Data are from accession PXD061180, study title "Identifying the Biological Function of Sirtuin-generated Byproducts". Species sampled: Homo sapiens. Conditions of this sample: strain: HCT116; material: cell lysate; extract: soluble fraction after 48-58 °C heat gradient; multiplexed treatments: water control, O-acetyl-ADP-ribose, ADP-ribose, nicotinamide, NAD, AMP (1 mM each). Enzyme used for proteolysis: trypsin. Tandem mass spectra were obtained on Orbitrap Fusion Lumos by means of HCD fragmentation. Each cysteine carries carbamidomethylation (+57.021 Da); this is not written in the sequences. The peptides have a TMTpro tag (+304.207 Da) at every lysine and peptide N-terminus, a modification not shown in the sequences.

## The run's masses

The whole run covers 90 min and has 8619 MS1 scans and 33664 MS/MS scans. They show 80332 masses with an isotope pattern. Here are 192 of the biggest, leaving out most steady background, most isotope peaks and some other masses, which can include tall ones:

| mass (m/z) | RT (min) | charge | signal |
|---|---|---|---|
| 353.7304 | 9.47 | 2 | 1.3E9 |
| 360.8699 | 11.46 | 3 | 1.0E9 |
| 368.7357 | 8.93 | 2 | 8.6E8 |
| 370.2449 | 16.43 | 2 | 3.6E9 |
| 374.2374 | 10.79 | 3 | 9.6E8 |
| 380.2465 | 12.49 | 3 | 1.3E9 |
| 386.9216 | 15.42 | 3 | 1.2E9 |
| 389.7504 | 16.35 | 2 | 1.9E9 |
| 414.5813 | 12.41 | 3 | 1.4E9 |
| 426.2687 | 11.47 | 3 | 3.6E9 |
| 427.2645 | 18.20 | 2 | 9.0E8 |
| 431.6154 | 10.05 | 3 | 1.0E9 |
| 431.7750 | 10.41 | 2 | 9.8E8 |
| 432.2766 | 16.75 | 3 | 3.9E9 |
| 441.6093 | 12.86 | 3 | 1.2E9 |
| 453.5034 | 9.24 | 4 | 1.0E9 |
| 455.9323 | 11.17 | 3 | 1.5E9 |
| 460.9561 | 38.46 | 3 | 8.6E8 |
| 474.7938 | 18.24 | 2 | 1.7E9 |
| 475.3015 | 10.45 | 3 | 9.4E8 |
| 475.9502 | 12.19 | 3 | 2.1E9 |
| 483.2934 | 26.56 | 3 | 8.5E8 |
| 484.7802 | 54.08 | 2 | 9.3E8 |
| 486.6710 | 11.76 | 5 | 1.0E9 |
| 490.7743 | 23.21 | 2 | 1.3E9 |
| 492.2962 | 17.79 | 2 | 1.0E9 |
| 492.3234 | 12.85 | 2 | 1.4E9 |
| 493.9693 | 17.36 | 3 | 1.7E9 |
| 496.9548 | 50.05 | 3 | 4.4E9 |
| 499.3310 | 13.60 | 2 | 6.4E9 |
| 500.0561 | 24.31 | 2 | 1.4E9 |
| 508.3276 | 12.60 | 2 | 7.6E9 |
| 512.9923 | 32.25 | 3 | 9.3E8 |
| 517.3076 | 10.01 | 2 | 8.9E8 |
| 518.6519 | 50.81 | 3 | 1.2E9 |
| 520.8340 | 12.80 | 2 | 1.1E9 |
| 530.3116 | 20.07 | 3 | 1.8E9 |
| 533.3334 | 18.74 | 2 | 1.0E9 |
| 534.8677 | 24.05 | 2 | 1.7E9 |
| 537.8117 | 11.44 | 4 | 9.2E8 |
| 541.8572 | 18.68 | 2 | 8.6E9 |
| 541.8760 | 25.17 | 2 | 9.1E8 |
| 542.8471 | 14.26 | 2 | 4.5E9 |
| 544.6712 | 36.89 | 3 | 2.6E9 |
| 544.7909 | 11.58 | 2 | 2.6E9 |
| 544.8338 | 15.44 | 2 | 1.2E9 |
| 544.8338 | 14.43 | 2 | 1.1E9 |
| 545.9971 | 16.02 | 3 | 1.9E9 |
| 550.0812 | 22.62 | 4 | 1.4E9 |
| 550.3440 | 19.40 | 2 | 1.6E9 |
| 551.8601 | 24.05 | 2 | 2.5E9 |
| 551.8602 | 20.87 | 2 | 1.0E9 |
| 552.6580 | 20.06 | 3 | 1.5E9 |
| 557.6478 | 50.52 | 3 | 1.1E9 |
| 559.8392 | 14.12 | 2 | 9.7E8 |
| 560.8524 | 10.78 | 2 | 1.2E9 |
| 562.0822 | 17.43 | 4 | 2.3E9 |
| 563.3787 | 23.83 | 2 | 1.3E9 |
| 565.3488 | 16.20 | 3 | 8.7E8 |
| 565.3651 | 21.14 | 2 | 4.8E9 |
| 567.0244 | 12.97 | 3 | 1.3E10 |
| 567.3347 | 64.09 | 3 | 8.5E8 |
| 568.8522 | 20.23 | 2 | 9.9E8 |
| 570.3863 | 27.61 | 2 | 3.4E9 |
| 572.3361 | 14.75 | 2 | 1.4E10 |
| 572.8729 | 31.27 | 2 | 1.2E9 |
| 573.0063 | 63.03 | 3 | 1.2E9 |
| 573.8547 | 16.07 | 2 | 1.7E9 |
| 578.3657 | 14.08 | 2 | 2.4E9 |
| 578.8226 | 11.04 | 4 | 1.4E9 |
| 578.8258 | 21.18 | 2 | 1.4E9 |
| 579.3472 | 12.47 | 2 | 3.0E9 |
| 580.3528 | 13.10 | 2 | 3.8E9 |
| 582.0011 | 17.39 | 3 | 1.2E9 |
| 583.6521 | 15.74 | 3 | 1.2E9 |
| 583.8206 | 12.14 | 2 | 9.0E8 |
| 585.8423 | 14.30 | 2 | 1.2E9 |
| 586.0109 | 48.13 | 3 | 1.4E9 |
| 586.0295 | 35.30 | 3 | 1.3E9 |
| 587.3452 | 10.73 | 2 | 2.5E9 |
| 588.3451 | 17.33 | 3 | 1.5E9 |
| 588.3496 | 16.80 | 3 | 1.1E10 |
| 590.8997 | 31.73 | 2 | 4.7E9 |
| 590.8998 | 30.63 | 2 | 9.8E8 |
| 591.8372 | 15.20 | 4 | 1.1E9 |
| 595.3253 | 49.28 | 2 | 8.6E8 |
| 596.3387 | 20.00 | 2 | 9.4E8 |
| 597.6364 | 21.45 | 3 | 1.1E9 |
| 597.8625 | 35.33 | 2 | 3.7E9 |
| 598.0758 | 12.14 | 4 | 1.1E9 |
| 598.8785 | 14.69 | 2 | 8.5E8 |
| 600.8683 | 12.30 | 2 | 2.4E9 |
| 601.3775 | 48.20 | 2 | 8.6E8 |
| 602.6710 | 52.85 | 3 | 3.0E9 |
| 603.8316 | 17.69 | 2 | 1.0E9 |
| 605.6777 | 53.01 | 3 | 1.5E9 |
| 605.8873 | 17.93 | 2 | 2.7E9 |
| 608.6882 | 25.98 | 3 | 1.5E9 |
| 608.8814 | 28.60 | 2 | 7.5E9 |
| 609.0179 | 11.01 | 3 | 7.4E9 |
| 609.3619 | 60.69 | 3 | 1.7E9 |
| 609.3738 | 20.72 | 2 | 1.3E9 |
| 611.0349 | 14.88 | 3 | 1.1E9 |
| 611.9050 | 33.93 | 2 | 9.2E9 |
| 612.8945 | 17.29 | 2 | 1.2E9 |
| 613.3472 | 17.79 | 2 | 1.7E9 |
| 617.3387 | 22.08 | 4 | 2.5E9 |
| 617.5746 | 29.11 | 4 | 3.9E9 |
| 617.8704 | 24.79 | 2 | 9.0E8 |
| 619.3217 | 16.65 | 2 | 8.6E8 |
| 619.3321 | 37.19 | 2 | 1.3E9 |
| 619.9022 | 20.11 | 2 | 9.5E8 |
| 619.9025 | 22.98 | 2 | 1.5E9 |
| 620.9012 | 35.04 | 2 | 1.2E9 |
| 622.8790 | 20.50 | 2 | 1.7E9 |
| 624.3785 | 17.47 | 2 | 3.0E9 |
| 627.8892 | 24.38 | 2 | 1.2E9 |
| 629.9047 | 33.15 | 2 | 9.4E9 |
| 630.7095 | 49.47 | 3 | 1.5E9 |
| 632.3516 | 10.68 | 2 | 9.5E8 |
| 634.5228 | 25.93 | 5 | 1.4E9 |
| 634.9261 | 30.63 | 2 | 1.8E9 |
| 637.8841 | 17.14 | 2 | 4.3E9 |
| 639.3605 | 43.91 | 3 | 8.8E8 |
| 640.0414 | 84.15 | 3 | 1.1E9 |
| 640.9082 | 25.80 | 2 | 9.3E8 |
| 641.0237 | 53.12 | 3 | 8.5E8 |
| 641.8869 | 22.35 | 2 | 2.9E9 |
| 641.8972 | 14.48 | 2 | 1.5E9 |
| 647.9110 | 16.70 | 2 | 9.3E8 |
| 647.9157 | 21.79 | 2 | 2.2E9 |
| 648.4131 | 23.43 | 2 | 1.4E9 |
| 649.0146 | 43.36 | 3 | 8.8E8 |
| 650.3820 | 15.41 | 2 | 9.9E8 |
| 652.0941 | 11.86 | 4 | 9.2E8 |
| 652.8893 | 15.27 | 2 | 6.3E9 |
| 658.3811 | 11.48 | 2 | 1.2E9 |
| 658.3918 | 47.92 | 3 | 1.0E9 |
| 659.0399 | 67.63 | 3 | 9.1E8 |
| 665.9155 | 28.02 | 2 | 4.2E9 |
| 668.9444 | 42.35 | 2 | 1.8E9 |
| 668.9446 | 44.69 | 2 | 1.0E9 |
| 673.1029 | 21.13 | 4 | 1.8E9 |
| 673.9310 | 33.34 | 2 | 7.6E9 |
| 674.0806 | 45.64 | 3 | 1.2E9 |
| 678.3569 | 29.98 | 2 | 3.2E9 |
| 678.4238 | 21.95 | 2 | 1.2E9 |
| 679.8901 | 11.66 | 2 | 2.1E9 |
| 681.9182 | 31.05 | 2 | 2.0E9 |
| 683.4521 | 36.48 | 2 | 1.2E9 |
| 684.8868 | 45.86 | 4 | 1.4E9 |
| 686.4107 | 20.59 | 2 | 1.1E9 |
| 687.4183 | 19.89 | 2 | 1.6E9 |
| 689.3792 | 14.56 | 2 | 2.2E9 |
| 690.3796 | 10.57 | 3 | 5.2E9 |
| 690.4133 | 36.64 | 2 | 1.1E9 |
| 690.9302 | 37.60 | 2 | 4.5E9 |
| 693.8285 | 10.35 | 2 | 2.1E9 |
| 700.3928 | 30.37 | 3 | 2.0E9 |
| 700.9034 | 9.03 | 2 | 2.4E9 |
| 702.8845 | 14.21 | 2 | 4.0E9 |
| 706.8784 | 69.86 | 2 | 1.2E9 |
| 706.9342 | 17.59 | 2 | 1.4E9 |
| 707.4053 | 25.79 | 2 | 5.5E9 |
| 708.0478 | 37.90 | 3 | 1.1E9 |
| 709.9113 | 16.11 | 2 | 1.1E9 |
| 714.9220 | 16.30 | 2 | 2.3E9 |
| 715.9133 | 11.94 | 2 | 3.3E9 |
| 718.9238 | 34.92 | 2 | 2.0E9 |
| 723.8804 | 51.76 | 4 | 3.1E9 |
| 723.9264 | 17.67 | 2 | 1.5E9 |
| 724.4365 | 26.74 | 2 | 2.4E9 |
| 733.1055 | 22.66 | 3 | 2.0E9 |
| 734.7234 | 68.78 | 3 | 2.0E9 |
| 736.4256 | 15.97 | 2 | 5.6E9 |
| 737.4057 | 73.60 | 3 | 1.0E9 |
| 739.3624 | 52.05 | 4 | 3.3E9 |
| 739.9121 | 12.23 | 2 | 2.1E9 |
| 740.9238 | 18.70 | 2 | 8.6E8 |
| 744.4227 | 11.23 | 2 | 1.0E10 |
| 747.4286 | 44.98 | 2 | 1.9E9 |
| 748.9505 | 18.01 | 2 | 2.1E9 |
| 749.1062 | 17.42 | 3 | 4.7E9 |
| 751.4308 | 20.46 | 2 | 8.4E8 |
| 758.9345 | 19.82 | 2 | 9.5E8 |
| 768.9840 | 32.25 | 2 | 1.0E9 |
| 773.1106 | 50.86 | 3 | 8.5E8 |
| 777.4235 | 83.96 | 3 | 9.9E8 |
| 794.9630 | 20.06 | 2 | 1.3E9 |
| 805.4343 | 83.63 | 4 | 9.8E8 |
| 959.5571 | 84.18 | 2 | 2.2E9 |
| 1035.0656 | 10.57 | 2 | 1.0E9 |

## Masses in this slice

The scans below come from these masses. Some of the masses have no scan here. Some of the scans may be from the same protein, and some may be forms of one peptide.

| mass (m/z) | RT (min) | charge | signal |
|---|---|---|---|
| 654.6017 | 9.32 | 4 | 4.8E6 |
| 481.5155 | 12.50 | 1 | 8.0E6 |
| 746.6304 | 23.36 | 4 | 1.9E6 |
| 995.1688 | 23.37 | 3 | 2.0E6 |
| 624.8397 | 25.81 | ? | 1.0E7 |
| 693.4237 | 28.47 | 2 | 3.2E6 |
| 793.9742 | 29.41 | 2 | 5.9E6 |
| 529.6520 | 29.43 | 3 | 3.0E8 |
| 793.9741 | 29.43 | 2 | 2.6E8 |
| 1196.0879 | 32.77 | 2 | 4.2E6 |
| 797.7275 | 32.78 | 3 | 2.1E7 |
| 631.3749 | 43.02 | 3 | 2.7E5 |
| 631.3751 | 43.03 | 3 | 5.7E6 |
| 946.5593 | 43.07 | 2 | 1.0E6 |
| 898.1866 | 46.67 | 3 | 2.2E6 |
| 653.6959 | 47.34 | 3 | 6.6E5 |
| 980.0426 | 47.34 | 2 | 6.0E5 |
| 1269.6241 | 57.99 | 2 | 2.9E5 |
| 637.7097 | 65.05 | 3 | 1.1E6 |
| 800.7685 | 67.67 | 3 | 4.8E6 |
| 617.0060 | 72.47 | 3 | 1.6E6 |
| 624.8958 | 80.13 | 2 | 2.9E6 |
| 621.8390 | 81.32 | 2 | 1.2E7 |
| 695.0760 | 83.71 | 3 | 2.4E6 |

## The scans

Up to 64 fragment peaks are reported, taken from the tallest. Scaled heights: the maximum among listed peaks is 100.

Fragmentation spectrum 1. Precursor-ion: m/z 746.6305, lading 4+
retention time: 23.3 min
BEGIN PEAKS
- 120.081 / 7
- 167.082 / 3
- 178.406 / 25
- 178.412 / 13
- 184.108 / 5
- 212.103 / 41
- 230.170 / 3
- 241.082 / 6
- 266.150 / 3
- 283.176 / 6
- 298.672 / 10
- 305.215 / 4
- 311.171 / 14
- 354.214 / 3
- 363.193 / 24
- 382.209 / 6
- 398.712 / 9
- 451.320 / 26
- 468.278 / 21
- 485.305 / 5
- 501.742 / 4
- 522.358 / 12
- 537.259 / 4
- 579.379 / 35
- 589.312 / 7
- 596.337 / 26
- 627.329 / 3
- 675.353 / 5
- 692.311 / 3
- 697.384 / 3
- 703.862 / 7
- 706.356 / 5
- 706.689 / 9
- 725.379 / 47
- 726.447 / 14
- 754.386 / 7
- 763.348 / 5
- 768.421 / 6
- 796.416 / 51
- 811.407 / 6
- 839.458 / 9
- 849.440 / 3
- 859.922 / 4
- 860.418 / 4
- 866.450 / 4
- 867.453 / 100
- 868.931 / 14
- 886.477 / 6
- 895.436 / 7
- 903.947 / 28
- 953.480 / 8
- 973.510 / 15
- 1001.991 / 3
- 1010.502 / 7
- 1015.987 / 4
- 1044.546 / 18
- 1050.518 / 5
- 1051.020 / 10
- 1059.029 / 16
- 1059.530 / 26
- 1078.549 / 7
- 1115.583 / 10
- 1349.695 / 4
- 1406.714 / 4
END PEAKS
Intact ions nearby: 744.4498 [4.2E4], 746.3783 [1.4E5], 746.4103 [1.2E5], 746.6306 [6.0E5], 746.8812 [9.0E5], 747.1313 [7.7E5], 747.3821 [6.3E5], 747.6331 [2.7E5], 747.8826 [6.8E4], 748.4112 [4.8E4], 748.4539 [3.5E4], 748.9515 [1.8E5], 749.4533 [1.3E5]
Top candidate: YQEAAPNVANNTGPHAASCFGAK - very strong, 99%
Protein: Catenin delta-1 (CTNND1, O60716)
Peak labels: 451.32 (y1+), 522.36 (y2+), 579.38 (y3+), 726.45 (y4+), 886.48 (y5+), 973.51 (y6+), 1044.55 (y7+), 1115.58 (y8+), 1349.70 (y10+), 675.35 (y10++), 1406.71 (y11+), 703.86 (y11++), 754.39 (y12++), 811.41 (y13++), 903.95 (y15++), 953.48 (y16++), 1010.50 (y17++), 1059.03 (y18++), 706.36 (y18+++), 468.28 (b1+), 596.34 (b2+), 725.38 (b3+), 796.42 (b4+), 867.45 (b5+), 1078.55 (b7+), 859.92 (y14-NH3++), 895.44 (y15-NH3++), 1001.99 (y17-NH3++), 1050.52 (y18-NH3++), 849.44 (b5-H2O+), 697.38 (a3+), 768.42 (a4+), 839.46 (a5+), 184.11 (PN-CO internal), 212.10 (PN internal), 311.17 (PNV internal), 382.21 (APNV internal), 120.08 (Imm-F), 305.22 (cleaved tag), 706.69 (y18+++ iso1), 860.42 (y14-NH3++ iso1), 1051.02 (y18-NH3++ iso1), 1059.53 (y18++ iso1)

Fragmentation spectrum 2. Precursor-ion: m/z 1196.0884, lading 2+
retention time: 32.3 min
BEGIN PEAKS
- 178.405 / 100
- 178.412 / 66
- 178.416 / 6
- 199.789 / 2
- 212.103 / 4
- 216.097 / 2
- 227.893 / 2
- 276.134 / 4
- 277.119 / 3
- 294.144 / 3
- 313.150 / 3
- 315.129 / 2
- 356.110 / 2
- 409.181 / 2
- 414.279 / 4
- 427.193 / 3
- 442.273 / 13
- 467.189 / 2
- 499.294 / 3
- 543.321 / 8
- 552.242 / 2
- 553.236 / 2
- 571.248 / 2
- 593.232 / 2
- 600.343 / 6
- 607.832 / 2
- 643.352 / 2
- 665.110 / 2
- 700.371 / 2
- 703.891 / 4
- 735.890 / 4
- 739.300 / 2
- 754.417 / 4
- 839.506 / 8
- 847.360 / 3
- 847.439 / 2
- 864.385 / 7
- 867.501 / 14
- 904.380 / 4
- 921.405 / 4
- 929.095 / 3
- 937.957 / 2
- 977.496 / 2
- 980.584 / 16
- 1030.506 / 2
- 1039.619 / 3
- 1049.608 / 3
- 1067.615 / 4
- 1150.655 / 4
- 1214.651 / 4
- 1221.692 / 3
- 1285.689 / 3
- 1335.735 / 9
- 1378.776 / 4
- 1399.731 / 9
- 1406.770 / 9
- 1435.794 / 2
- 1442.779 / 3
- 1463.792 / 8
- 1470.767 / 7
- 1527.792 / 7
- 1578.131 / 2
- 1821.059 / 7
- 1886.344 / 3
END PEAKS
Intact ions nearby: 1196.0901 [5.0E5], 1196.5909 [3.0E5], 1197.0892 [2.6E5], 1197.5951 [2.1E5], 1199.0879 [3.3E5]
Top candidate: HTGPGILSM[+15.9949]ANAGPNTNGSQF - very strong, 99%
Protein: Peptidyl-prolyl cis-trans isomerase A (PPIA, P62937)
Peak labels: 294.14 (y2+), 552.24 (y5+), 864.39 (y8+), 921.41 (y9+), 442.27 (b1+), 543.32 (b2+), 600.34 (b3+), 754.42 (b5+), 867.50 (b6+), 980.58 (b7+), 1067.62 (b8+), 1214.65 (b9+), 1285.69 (b10+), 643.35 (b10++), 1399.73 (b11+), 700.37 (b11++), 1470.77 (b12+), 735.89 (b12++), 1527.79 (b13+), 977.50 (b17++), 276.13 (y2-H2O+), 277.12 (y2-NH3+), 847.36 (y8-NH3+), 904.38 (y9-NH3+), 1049.61 (b8-H2O+), 1150.66 (b9-CH4SO+), 1221.69 (b10-CH4SO+), 1335.74 (b11-CH4SO+), 1406.77 (b12-CH4SO+), 1463.79 (b13-CH4SO+), 414.28 (a1+), 839.51 (a6+), 1039.62 (a8+), 1442.78 (a12+), 212.10 (GPG internal), 313.15 (PNT internal), 427.19 (PNTN internal), 571.25 (PNTNGS internal)

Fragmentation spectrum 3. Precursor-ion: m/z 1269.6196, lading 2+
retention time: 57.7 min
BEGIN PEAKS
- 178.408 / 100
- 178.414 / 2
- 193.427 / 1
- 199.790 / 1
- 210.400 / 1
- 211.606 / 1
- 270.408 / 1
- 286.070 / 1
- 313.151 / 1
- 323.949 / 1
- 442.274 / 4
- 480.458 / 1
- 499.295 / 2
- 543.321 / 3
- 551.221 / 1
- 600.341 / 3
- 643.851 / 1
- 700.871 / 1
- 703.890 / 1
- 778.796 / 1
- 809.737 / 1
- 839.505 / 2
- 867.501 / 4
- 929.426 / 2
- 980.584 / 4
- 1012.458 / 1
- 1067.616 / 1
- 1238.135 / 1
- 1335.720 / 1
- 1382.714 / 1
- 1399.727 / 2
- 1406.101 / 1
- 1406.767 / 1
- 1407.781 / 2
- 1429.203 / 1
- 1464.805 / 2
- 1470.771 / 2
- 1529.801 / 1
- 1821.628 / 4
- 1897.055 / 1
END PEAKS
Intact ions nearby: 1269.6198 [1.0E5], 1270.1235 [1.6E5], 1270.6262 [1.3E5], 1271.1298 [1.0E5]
Against scan 2, this peptide measures about 147.06 Da heavier. Shared peaks include that scan's b1+, b2+, b3+, b6+, b7+, b8+, b11+ and b12+.
Top candidate: HTGPGILSM[+15.9949]ANAGPNTNGSQFF - strong, 90%
Protein: Peptidyl-prolyl cis-trans isomerase A (PPIA, P62937)
Peak labels: 313.15 (y2+), 442.27 (b1+), 543.32 (b2+), 600.34 (b3+), 867.50 (b6+), 980.58 (b7+), 1067.62 (b8+), 1399.73 (b11+), 1470.77 (b12+), 1382.71 (b11-NH3+), 1406.77 (b12-CH4SO+), 839.51 (a6+)

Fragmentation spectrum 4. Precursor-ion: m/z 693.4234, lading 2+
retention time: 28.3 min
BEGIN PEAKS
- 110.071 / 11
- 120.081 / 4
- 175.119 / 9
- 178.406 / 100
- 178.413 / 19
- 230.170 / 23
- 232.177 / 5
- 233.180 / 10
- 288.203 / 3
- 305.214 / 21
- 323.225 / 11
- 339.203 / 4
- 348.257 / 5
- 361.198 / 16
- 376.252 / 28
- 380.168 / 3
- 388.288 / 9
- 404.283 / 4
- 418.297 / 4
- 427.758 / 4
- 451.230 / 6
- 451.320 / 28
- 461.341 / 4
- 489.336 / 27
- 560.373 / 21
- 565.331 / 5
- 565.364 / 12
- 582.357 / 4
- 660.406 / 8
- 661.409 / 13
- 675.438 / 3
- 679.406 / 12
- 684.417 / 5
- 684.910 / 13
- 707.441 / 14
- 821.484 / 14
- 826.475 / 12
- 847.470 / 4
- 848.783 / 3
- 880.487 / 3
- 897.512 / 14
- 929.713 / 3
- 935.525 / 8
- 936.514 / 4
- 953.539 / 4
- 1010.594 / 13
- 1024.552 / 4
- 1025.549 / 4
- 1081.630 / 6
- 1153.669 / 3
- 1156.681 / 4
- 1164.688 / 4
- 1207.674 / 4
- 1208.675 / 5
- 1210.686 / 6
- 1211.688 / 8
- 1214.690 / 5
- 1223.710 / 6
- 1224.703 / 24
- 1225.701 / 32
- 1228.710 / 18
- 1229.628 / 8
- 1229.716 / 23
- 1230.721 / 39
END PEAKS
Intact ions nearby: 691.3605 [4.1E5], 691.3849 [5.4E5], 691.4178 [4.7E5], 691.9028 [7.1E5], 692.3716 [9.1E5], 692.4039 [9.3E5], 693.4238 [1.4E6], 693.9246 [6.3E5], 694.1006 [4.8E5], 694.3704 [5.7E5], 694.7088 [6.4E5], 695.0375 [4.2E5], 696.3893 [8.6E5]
Top candidate: ALAFNNK - very strong, 99%
Protein: DDB1- and CUL4-associated factor 12 (DCAF12, Q5T6F0)
Peak labels: 451.32 (y1+), 565.36 (y2+), 679.41 (y3+), 826.48 (y4+), 897.51 (y5+), 1010.59 (y6+), 376.25 (b1+), 489.34 (b2+), 560.37 (b3+), 707.44 (b4+), 821.48 (b5+), 935.53 (b6+), 880.49 (y5-NH3+), 348.26 (a1+), 461.34 (a2+), 684.42 (p-H2O++), 684.91 (p-NH3++), 120.08 (Imm-F), 305.21 (cleaved tag)

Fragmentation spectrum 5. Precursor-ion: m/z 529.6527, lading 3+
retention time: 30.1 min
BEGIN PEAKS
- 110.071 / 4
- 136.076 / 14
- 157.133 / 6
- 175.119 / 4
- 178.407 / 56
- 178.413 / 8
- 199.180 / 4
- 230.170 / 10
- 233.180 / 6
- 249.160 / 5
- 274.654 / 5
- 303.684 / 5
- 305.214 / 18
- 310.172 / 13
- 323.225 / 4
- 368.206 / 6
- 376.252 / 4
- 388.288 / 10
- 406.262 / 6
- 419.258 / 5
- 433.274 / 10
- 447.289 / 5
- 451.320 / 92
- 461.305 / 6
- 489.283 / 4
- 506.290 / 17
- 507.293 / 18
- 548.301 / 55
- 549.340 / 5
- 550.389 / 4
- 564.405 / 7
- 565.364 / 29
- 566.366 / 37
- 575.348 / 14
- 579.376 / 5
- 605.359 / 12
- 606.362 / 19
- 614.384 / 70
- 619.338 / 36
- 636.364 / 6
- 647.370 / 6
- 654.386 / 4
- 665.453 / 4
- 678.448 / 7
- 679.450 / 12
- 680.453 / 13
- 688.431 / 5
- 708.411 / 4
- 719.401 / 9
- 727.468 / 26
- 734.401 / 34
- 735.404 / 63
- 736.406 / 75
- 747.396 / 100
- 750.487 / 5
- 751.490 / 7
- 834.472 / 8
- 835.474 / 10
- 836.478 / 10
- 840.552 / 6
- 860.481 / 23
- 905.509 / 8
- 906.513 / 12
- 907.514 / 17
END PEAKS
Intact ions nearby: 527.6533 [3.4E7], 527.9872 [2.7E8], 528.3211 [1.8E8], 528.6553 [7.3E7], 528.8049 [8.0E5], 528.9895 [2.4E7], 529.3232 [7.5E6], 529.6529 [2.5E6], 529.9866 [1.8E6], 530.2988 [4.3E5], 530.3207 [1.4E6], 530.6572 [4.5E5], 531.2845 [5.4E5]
Top candidate: QDAQILYK - very strong, 99%
Protein: Annexin A3 (ANXA3, P12429)
Peak labels: 451.32 (y1+), 614.38 (y2+), 727.47 (y3+), 840.55 (y4+), 433.27 (b1+), 548.30 (b2+), 619.34 (b3+), 747.40 (b4+), 860.48 (b5+), 719.40 (a4+), 136.08 (Imm-Y), 305.21 (cleaved tag)

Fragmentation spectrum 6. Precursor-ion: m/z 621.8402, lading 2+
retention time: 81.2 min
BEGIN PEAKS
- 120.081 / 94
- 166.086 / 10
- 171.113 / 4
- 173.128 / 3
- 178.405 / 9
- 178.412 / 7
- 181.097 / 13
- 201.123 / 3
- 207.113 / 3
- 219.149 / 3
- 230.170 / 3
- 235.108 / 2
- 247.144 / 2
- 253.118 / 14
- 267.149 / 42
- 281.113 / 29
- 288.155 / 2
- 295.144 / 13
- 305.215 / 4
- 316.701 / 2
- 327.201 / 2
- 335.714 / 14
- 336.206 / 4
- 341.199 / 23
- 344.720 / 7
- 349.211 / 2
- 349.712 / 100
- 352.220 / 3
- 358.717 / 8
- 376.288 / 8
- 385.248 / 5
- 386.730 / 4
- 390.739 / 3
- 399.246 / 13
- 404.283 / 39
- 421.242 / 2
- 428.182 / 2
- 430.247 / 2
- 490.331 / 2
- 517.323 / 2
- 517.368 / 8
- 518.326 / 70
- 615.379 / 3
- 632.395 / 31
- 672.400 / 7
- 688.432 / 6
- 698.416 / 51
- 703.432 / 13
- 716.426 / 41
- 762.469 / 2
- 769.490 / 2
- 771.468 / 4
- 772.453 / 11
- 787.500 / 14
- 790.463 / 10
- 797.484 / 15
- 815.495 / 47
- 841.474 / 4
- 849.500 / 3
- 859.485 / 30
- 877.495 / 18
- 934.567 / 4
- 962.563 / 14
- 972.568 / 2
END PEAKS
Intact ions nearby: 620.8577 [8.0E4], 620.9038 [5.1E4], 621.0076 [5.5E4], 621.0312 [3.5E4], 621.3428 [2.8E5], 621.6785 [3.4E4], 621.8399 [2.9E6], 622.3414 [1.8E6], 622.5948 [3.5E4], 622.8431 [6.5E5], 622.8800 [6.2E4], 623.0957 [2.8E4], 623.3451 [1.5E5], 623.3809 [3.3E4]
Top candidate: VNPTVFFD - very strong, 99%
Protein: Peptidyl-prolyl cis-trans isomerase A (PPIA, P62937)
Peak labels: 281.11 (y2+), 428.18 (y3+), 404.28 (b1+), 518.33 (b2+), 615.38 (b3+), 716.43 (b4+), 815.50 (b5+), 962.56 (b6+), 698.42 (b4-H2O+), 797.48 (b5-H2O+), 376.29 (a1+), 490.33 (a2+), 688.43 (a4+), 787.50 (a5+), 934.57 (a6+), 173.13 (TV-CO internal), 201.12 (TV internal), 219.15 (VF-CO internal), 247.14 (VF internal), 267.15 (FF-CO internal), 295.14 (FF internal), 120.08 (Imm-F), 305.22 (cleaved tag)

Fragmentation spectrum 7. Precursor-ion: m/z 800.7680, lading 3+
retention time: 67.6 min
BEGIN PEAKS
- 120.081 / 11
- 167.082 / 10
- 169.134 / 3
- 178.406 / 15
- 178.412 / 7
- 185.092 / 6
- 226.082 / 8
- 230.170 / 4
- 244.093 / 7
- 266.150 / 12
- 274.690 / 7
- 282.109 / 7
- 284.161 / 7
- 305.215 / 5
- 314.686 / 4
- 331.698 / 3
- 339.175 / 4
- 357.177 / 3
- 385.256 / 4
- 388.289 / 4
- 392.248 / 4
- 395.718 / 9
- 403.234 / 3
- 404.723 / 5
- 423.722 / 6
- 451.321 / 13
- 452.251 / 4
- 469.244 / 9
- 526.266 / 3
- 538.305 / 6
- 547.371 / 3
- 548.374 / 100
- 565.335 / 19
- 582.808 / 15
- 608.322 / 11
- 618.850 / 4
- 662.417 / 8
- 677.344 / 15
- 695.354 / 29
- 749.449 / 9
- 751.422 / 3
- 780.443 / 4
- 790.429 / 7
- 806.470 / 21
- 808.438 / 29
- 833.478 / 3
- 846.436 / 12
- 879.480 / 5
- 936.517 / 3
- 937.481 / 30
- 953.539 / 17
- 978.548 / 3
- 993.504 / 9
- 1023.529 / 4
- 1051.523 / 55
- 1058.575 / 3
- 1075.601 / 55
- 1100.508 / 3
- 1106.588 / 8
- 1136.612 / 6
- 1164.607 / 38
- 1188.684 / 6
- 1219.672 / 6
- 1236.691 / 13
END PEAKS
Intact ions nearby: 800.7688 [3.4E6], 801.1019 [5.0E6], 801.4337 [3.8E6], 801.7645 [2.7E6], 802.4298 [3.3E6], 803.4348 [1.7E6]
Top candidate: SSESIENLPSVFGSNPK - very strong, 99%
Protein: Golgi-specific brefeldin A-resistance guanine nucleotide exchange factor 1 (GBF1, Q92538)
Peak labels: 451.32 (y1+), 548.37 (y2+), 274.69 (y2++), 662.42 (y3+), 749.45 (y4+), 806.47 (y5+), 953.54 (y6+), 1236.69 (y9+), 618.85 (y9++), 392.25 (b1+), 608.32 (b3+), 695.35 (b4+), 808.44 (b5+), 937.48 (b6+), 1051.52 (b7+), 1164.61 (b8+), 936.52 (y6-NH3+), 1219.67 (y9-NH3+), 677.34 (b4-H2O+), 790.43 (b5-H2O+), 780.44 (a5+), 1023.53 (a7+), 1136.61 (a8+), 167.08 (PS-H2O internal), 185.09 (PS internal), 226.08 (EN-H2O internal), 244.09 (EN internal), 266.15 (PSV-H2O internal), 284.16 (PSV internal), 357.18 (IEN internal), 120.08 (Imm-F), 305.22 (cleaved tag)

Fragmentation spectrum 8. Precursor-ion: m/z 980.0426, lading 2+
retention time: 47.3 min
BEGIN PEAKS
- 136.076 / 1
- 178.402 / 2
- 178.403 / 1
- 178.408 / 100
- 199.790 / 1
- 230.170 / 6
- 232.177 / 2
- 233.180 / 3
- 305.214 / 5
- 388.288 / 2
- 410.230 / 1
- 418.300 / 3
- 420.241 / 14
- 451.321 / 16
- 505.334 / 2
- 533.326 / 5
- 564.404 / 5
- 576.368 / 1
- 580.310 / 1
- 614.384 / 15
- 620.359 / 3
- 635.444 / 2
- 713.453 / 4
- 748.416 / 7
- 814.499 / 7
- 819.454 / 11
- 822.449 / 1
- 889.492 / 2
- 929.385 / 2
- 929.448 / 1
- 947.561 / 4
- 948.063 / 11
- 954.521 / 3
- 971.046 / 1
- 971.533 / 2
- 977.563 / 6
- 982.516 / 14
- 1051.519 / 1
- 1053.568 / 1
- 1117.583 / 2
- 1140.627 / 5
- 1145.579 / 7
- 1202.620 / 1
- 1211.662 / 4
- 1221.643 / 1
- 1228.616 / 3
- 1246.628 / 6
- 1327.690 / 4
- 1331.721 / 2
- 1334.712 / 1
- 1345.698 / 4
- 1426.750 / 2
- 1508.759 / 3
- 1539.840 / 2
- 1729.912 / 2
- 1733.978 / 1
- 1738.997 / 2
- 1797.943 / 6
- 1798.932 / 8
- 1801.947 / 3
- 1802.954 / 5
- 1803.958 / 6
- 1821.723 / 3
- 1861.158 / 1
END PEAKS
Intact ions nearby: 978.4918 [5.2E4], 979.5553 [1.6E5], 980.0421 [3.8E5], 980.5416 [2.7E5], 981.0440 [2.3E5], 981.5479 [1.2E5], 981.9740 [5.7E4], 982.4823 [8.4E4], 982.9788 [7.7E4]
Top candidate: DISQAYYTVYK - very strong, 99%
Protein: Annexin A3 (ANXA3, P12429)
Peak labels: 451.32 (y1+), 614.38 (y2+), 713.45 (y3+), 814.50 (y4+), 977.56 (y5+), 1140.63 (y6+), 1211.66 (y7+), 1426.75 (y9+), 1539.84 (y10+), 420.24 (b1+), 533.33 (b2+), 620.36 (b3+), 748.42 (b4+), 819.45 (b5+), 982.52 (b6+), 1145.58 (b7+), 1246.63 (b8+), 1345.70 (b9+), 1508.76 (b10+), 1228.62 (b8-H2O+), 1327.69 (b9-H2O+), 505.33 (a2+), 954.52 (a6+), 1117.58 (a7+), 971.53 (p-NH3++), 136.08 (Imm-Y), 305.21 (cleaved tag)

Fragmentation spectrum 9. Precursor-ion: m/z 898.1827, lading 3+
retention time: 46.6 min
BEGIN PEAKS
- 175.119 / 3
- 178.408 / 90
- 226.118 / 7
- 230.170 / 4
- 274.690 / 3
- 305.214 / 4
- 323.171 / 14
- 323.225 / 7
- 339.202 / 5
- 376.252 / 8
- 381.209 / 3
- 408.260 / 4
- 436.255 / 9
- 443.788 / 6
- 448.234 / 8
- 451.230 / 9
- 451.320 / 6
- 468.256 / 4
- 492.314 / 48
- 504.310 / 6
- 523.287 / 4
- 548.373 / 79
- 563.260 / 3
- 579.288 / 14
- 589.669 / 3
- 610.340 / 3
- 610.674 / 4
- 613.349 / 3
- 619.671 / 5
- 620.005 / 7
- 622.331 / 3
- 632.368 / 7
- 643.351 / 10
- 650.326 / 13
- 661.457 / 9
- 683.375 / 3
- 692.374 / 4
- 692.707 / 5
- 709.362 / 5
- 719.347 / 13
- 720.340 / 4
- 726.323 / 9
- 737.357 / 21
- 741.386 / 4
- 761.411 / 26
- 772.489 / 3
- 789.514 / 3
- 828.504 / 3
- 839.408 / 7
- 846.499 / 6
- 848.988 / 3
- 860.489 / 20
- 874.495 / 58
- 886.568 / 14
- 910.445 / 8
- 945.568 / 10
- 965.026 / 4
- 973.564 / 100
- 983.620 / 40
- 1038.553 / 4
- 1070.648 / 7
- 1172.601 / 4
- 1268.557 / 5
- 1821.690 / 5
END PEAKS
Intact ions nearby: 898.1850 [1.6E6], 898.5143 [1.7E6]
Top candidate: AQQELVPPQQQASPPQLPK - very strong, 99%
Protein: Protein transport protein Sec16A (SEC16A, O15027)
Peak labels: 451.32 (y1+), 548.37 (y2+), 274.69 (y2++), 661.46 (y3+), 789.51 (y4+), 886.57 (y5+), 443.79 (y5++), 983.62 (y6+), 492.31 (y6++), 1070.65 (y7+), 860.49 (y13++), 376.25 (b1+), 504.31 (b2+), 632.37 (b3+), 761.41 (b4+), 874.50 (b5+), 973.56 (b6+), 772.49 (y4-NH3+), 846.50 (a5+), 945.57 (a6+), 226.12 (PQ internal), 323.17 (PPQ internal), 339.20 (PQL internal), 436.26 (PPQL internal), 451.23 (PPQQ internal), 579.29 (PPQQQ internal), 650.33 (PPQQQA internal), 305.21 (cleaved tag)

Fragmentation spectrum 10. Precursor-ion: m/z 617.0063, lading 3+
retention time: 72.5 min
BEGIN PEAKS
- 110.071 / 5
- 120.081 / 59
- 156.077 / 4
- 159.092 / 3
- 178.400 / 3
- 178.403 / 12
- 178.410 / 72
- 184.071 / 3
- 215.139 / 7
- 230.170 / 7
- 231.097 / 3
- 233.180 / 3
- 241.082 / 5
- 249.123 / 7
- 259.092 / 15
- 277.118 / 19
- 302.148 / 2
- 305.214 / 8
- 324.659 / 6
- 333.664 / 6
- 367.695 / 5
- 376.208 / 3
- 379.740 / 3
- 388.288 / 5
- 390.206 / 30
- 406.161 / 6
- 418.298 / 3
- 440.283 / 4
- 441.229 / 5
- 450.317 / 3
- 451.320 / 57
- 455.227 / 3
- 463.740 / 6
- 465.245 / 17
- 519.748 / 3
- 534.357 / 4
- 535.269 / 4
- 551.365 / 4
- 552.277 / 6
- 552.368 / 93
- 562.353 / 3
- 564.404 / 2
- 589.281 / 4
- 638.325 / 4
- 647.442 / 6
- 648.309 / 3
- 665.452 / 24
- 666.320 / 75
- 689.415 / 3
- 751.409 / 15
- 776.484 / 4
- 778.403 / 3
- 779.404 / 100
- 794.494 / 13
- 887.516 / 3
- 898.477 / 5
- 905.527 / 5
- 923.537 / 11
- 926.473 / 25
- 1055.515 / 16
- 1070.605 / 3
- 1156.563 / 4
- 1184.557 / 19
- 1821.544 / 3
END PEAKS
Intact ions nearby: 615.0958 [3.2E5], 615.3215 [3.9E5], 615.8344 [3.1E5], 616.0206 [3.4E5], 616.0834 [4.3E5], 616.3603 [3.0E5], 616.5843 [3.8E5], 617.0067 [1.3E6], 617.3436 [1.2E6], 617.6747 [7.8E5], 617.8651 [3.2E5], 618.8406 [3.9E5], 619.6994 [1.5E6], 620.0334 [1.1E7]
Top candidate: CSNLFEELTK - very strong, 99%
Protein: Golgi-specific brefeldin A-resistance guanine nucleotide exchange factor 1 (GBF1, Q92538)
Peak labels: 451.32 (y1+), 552.37 (y2+), 665.45 (y3+), 794.49 (y4+), 923.54 (y5+), 1070.61 (y6+), 465.25 (b1+), 552.28 (b2+), 666.32 (b3+), 779.40 (b4+), 926.47 (b5+), 1055.52 (b6+), 1184.56 (b7+), 534.36 (y2-H2O+), 647.44 (y3-H2O+), 776.48 (y4-H2O+), 905.53 (y5-H2O+), 648.31 (b3-H2O+), 638.33 (a3+), 751.41 (a4+), 898.48 (a5+), 1156.56 (a7+), 215.14 (LT internal), 231.10 (EE-CO internal), 241.08 (EE-H2O internal), 249.12 (FE-CO internal), 259.09 (EE internal), 277.12 (FE internal), 390.21 (LFE internal), 406.16 (FEE internal), 120.08 (Imm-F), 305.21 (cleaved tag)

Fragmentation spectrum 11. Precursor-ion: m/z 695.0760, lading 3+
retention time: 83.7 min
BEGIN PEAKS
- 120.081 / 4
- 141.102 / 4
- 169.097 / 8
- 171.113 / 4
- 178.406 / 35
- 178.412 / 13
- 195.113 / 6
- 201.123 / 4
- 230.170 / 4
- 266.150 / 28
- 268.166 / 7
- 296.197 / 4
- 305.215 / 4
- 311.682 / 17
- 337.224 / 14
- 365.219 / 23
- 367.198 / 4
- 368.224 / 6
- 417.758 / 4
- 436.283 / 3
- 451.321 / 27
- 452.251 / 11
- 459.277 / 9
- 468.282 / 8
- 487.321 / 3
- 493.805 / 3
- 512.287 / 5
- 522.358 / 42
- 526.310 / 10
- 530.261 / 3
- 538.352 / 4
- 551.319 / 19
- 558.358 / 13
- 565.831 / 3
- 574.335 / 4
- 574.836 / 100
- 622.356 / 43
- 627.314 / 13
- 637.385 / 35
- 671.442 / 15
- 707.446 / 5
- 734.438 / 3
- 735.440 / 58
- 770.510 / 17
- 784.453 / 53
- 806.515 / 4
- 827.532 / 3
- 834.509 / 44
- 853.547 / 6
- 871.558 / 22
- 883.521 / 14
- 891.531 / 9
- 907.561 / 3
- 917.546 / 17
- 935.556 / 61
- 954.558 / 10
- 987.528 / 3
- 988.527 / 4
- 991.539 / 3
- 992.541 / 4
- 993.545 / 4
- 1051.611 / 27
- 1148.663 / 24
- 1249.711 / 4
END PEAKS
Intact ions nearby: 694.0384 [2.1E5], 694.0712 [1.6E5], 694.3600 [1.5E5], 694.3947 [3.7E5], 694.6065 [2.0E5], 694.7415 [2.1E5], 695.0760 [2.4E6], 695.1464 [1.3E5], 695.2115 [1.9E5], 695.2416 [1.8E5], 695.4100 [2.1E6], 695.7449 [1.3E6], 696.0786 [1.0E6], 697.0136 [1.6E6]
Top candidate: M[+15.9949]VALVTPPAVFDAK - very strong, 99%
Protein: Annexin A3 (ANXA3, P12429)
Peak labels: 451.32 (y1+), 522.36 (y2+), 637.39 (y3+), 784.45 (y4+), 883.52 (y5+), 954.56 (y6+), 1051.61 (y7+), 526.31 (y7++), 1148.66 (y8+), 574.84 (y8++), 1249.71 (y9+), 452.25 (b1+), 551.32 (b2+), 622.36 (b3+), 735.44 (b4+), 834.51 (b5+), 935.56 (b6+), 565.83 (y8-H2O++), 487.32 (b2-CH4SO+), 558.36 (b3-CH4SO+), 671.44 (b4-CH4SO+), 770.51 (b5-CH4SO+), 871.56 (b6-CH4SO+), 917.55 (b6-H2O+), 707.45 (a4+), 806.52 (a5+), 907.56 (a6+), 141.10 (PA-CO internal), 169.10 (PA internal), 171.11 (VA internal), 195.11 (PP internal), 201.12 (VT internal), 266.15 (PPA internal), 268.17 (PAV internal), 365.22 (PPAV internal), 367.20 (TPPA internal), 512.29 (PPAVF internal), 530.26 (PAVFD internal), 627.31 (PPAVFD internal), 120.08 (Imm-F), 305.22 (cleaved tag)

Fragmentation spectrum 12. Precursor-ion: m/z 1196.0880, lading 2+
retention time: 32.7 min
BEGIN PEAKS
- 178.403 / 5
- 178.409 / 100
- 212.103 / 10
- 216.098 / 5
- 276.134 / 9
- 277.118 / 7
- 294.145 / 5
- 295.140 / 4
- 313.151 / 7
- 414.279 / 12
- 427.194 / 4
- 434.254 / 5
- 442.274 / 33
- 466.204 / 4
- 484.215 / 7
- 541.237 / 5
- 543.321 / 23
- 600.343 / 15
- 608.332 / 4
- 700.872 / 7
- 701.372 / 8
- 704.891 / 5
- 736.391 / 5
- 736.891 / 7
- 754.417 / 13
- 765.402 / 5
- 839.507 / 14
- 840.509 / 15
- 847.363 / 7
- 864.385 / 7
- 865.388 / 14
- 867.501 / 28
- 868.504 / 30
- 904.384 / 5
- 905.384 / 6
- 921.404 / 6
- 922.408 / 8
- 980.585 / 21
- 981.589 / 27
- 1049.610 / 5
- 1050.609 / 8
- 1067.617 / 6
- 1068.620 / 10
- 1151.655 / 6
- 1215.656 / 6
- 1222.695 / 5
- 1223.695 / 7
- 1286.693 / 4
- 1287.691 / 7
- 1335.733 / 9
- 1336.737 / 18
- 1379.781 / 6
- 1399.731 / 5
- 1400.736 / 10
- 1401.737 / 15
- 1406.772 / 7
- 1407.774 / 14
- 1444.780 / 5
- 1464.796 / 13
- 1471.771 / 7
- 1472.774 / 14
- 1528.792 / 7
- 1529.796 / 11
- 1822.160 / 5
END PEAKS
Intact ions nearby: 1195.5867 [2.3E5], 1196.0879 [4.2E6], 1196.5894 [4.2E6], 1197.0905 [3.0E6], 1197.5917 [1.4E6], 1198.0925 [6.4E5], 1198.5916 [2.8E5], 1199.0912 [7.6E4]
Same precursor as scan 2 and at about the same time. Recurring here: scan 2's b5+, b6+, b7+, b8+, b11+, y2+, y8+ and y9+.
Top candidate: HTGPGILSM[+15.9949]ANAGPNTNGSQF - very strong, 99%
Protein: Peptidyl-prolyl cis-trans isomerase A (PPIA, P62937)
Peak labels: 294.15 (y2+), 864.39 (y8+), 921.40 (y9+), 442.27 (b1+), 543.32 (b2+), 600.34 (b3+), 754.42 (b5+), 867.50 (b6+), 980.59 (b7+), 1067.62 (b8+), 1399.73 (b11+), 276.13 (y2-H2O+), 277.12 (y2-NH3+), 847.36 (y8-NH3+), 904.38 (y9-NH3+), 1049.61 (b8-H2O+), 1335.73 (b11-CH4SO+), 1406.77 (b12-CH4SO+), 414.28 (a1+), 839.51 (a6+), 212.10 (GPG internal), 295.14 (PNT-H2O internal), 313.15 (PNT internal), 427.19 (PNTN internal), 484.22 (PNTNG internal), 868.50 (b6+ iso1)

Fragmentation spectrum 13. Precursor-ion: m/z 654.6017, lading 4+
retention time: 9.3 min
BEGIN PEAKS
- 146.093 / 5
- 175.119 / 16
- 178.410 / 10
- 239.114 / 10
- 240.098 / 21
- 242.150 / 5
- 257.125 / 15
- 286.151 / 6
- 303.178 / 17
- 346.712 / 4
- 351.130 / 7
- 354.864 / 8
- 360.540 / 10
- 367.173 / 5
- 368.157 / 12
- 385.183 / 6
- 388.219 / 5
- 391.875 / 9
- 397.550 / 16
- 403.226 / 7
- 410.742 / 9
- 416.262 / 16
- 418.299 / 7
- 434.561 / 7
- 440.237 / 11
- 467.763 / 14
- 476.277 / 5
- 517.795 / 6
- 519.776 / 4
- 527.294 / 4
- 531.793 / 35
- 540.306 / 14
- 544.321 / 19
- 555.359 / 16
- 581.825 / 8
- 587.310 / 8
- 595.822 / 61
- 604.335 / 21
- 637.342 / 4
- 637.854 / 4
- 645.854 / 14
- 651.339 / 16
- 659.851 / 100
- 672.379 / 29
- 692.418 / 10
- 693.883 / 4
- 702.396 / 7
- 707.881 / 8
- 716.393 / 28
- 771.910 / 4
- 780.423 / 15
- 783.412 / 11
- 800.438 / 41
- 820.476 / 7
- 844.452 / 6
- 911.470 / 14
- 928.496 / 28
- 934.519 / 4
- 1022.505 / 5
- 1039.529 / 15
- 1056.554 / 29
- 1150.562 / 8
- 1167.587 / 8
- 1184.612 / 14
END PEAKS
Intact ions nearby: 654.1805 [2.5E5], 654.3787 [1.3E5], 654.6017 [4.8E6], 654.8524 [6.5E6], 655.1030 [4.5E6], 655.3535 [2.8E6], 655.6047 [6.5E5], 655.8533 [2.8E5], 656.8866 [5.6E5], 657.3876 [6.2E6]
Top candidate: LHHQNQQQIQQQQQQLQR - very strong, 99%
Protein: Mediator of RNA polymerase II transcription subunit 15 (MED15, Q96RN5)
Peak labels: 175.12 (y1+), 303.18 (y2+), 416.26 (y3+), 544.32 (y4+), 672.38 (y5+), 800.44 (y6+), 928.50 (y7+), 1056.55 (y8+), 1184.61 (y9+), 418.30 (b1+), 555.36 (b2+), 692.42 (b3+), 346.71 (b3++), 820.48 (b4+), 410.74 (b4++), 934.52 (b5+), 467.76 (b5++), 531.79 (b6++), 354.86 (b6+++), 595.82 (b7++), 397.55 (b7+++), 659.85 (b8++), 440.24 (b8+++), 716.39 (b9++), 780.42 (b10++), 844.45 (b11++), 286.15 (y2-NH3+), 527.29 (y4-NH3+), 783.41 (y6-NH3+), 911.47 (y7-NH3+), 1039.53 (y8-NH3+), 1167.59 (y9-NH3+), 1022.51 (y16-NH3++), 587.31 (b7-NH3++), 651.34 (b8-NH3++), 707.88 (b9-NH3++), 771.91 (b10-NH3++), 242.15 (QI internal), 257.13 (QQ internal), 385.18 (QQQ internal)

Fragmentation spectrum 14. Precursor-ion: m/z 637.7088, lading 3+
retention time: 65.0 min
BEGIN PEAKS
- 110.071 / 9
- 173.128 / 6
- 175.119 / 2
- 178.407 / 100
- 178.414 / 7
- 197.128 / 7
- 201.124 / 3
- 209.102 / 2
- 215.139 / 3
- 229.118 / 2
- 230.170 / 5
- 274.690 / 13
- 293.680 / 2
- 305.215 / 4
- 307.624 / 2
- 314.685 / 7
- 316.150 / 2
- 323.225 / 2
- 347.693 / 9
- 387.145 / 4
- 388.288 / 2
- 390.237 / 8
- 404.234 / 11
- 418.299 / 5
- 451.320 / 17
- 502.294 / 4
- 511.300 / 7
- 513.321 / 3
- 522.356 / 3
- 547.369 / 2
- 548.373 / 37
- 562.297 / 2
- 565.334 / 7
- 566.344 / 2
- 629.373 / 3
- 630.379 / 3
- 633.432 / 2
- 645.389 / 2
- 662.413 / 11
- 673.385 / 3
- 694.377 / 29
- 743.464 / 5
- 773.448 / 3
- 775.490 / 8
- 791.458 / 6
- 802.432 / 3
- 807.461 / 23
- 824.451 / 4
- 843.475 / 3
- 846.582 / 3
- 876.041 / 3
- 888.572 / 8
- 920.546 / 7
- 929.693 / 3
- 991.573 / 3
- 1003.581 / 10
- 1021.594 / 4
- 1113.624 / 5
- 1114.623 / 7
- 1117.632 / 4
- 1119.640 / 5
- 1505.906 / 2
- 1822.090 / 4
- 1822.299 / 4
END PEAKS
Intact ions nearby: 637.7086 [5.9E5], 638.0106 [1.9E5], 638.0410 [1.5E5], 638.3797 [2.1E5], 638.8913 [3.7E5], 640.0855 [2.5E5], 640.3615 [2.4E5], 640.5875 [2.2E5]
Top candidate: LM[+15.9949]EIITVENPK - very strong, 99%
Protein: Golgi-specific brefeldin A-resistance guanine nucleotide exchange factor 1 (GBF1, Q92538)
Peak labels: 451.32 (y1+), 548.37 (y2+), 274.69 (y2++), 662.41 (y3+), 791.46 (y4+), 991.57 (y6+), 418.30 (b1+), 565.33 (b2+), 694.38 (b3+), 807.46 (b4+), 920.55 (b5+), 1021.59 (b6+), 645.39 (y3-NH3+), 773.45 (y4-H2O+), 630.38 (b3-CH4SO+), 743.46 (b4-CH4SO+), 1003.58 (b6-H2O+), 305.22 (cleaved tag)

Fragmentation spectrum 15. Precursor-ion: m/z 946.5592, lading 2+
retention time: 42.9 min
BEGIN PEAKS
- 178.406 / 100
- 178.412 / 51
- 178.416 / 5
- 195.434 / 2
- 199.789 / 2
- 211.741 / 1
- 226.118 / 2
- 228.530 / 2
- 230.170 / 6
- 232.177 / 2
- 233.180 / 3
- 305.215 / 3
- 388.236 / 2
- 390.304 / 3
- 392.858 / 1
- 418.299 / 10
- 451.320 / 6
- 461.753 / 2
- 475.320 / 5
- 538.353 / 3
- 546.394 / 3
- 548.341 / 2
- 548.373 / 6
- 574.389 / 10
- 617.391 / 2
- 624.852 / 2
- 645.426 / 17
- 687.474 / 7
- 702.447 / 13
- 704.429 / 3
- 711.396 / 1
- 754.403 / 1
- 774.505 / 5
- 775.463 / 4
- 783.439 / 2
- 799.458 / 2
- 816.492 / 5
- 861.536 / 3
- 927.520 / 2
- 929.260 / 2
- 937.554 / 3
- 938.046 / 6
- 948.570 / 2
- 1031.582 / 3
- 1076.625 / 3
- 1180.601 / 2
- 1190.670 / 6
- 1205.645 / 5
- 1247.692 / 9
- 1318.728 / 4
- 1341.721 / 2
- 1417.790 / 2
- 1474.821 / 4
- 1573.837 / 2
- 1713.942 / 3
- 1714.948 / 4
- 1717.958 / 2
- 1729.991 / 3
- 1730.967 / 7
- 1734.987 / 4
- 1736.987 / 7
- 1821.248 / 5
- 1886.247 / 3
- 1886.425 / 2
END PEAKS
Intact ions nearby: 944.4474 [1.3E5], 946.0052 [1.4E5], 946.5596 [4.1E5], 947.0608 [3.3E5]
Top candidate: LGVLSSSQNGPPK - very strong, 99%
Protein: Polyhomeotic-like protein 3 (PHC3, Q8NDX5)
Peak labels: 451.32 (y1+), 548.37 (y2+), 645.43 (y3+), 702.45 (y4+), 816.49 (y5+), 1031.58 (y7+), 1205.65 (y9+), 1318.73 (y10+), 1417.79 (y11+), 1474.82 (y12+), 418.30 (b1+), 475.32 (b2+), 574.39 (b3+), 687.47 (b4+), 774.51 (b5+), 861.54 (b6+), 948.57 (b7+), 1076.63 (b8+), 1190.67 (b9+), 1247.69 (b10+), 799.46 (y5-NH3+), 927.52 (y6-NH3+), 390.30 (a1+), 546.39 (a3+), 937.55 (p-H2O++), 938.05 (p-NH3++), 305.22 (cleaved tag)

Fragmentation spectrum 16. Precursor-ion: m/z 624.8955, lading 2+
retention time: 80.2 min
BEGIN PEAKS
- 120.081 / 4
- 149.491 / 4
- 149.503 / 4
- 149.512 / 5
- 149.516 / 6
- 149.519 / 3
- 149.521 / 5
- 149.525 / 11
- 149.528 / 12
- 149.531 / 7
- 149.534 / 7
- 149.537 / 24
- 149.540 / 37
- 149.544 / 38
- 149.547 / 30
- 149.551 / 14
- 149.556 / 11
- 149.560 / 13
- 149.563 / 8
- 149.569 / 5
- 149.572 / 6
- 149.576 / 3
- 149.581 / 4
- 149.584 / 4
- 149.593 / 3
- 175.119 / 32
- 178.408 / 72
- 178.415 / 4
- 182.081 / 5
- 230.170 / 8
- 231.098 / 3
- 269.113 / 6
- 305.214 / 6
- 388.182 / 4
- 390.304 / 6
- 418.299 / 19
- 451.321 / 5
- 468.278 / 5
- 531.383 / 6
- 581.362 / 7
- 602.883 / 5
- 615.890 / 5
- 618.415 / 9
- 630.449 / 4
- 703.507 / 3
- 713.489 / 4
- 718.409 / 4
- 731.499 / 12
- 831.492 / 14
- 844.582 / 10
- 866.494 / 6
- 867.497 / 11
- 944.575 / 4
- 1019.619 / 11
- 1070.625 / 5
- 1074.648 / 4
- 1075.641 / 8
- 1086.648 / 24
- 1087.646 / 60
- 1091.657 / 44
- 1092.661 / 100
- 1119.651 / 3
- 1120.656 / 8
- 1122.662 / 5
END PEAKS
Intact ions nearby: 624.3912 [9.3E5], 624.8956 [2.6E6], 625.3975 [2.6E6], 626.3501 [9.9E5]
Top candidate: LISILTER - very strong, 99%
Protein: Annexin A3 (ANXA3, P12429)
Peak labels: 175.12 (y1+), 718.41 (y6+), 831.49 (y7+), 418.30 (b1+), 531.38 (b2+), 618.42 (b3+), 731.50 (b4+), 844.58 (b5+), 388.18 (y3-NH3+), 713.49 (b4-H2O+), 390.30 (a1+), 703.51 (a4+), 615.89 (p-H2O++), 305.21 (cleaved tag)

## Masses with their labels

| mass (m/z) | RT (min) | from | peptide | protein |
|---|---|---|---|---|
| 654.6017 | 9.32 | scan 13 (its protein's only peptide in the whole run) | LHHQNQQQIQQQQQQLQR | MED15 (rests on one peptide) |
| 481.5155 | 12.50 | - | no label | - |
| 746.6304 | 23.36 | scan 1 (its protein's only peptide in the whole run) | YQEAAPNVANNTGPHAASCFGAK | CTNND1 (rests on one peptide) |
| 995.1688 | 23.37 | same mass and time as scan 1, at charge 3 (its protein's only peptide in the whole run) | YQEAAPNVANNTGPHAASCFGAK | CTNND1 (rests on one peptide) |
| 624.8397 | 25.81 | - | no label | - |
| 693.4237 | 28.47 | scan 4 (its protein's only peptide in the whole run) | ALAFNNK | DCAF12 (rests on one peptide) |
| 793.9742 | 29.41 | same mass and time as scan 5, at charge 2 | QDAQILYK | ANXA3 |
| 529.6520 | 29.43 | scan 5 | QDAQILYK | ANXA3 |
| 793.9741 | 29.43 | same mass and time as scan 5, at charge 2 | QDAQILYK | ANXA3 |
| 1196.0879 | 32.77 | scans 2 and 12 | HTGPGILSM[+15.9949]ANAGPNTNGSQF | PPIA |
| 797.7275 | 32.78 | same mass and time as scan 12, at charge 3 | HTGPGILSM[+15.9949]ANAGPNTNGSQF | PPIA |
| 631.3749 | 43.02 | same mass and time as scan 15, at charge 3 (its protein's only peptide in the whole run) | LGVLSSSQNGPPK | PHC3 (rests on one peptide) |
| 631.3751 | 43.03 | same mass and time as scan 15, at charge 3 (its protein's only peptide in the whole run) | LGVLSSSQNGPPK | PHC3 (rests on one peptide) |
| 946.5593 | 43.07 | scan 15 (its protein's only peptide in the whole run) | LGVLSSSQNGPPK | PHC3 (rests on one peptide) |
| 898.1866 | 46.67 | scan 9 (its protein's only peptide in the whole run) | AQQELVPPQQQASPPQLPK | SEC16A (rests on one peptide) |
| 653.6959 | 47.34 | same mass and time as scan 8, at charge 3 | DISQAYYTVYK | ANXA3 |
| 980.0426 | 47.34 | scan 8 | DISQAYYTVYK | ANXA3 |
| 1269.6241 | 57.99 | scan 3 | HTGPGILSM[+15.9949]ANAGPNTNGSQFF | PPIA |
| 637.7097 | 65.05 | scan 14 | LM[+15.9949]EIITVENPK | GBF1 |
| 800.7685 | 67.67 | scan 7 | SSESIENLPSVFGSNPK | GBF1 |
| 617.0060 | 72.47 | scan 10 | CSNLFEELTK | GBF1 |
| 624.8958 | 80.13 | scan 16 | LISILTER | ANXA3 |
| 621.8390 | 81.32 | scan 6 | VNPTVFFD | PPIA |
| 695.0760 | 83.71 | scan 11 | M[+15.9949]VALVTPPAVFDAK | ANXA3 |

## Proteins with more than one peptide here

- Scans 2, 3, 6 and 12: 3 peptides of Peptidyl-prolyl cis-trans isomerase A (PPIA, P62937). These scans cover residues 2-9 and 92-113 of its 165 residues.
- Scans 5, 8, 11 and 16: 4 peptides of Annexin A3 (ANXA3, P12429). These scans cover residues 41-48, 84-97, 127-137 and 177-184 of its 323 residues.
- Scans 7, 10 and 14: 3 peptides of Golgi-specific brefeldin A-resistance guanine nucleotide exchange factor 1 (GBF1, Q92538). These scans cover residues 503-513, 549-558 and 989-1005 of its 1860 residues.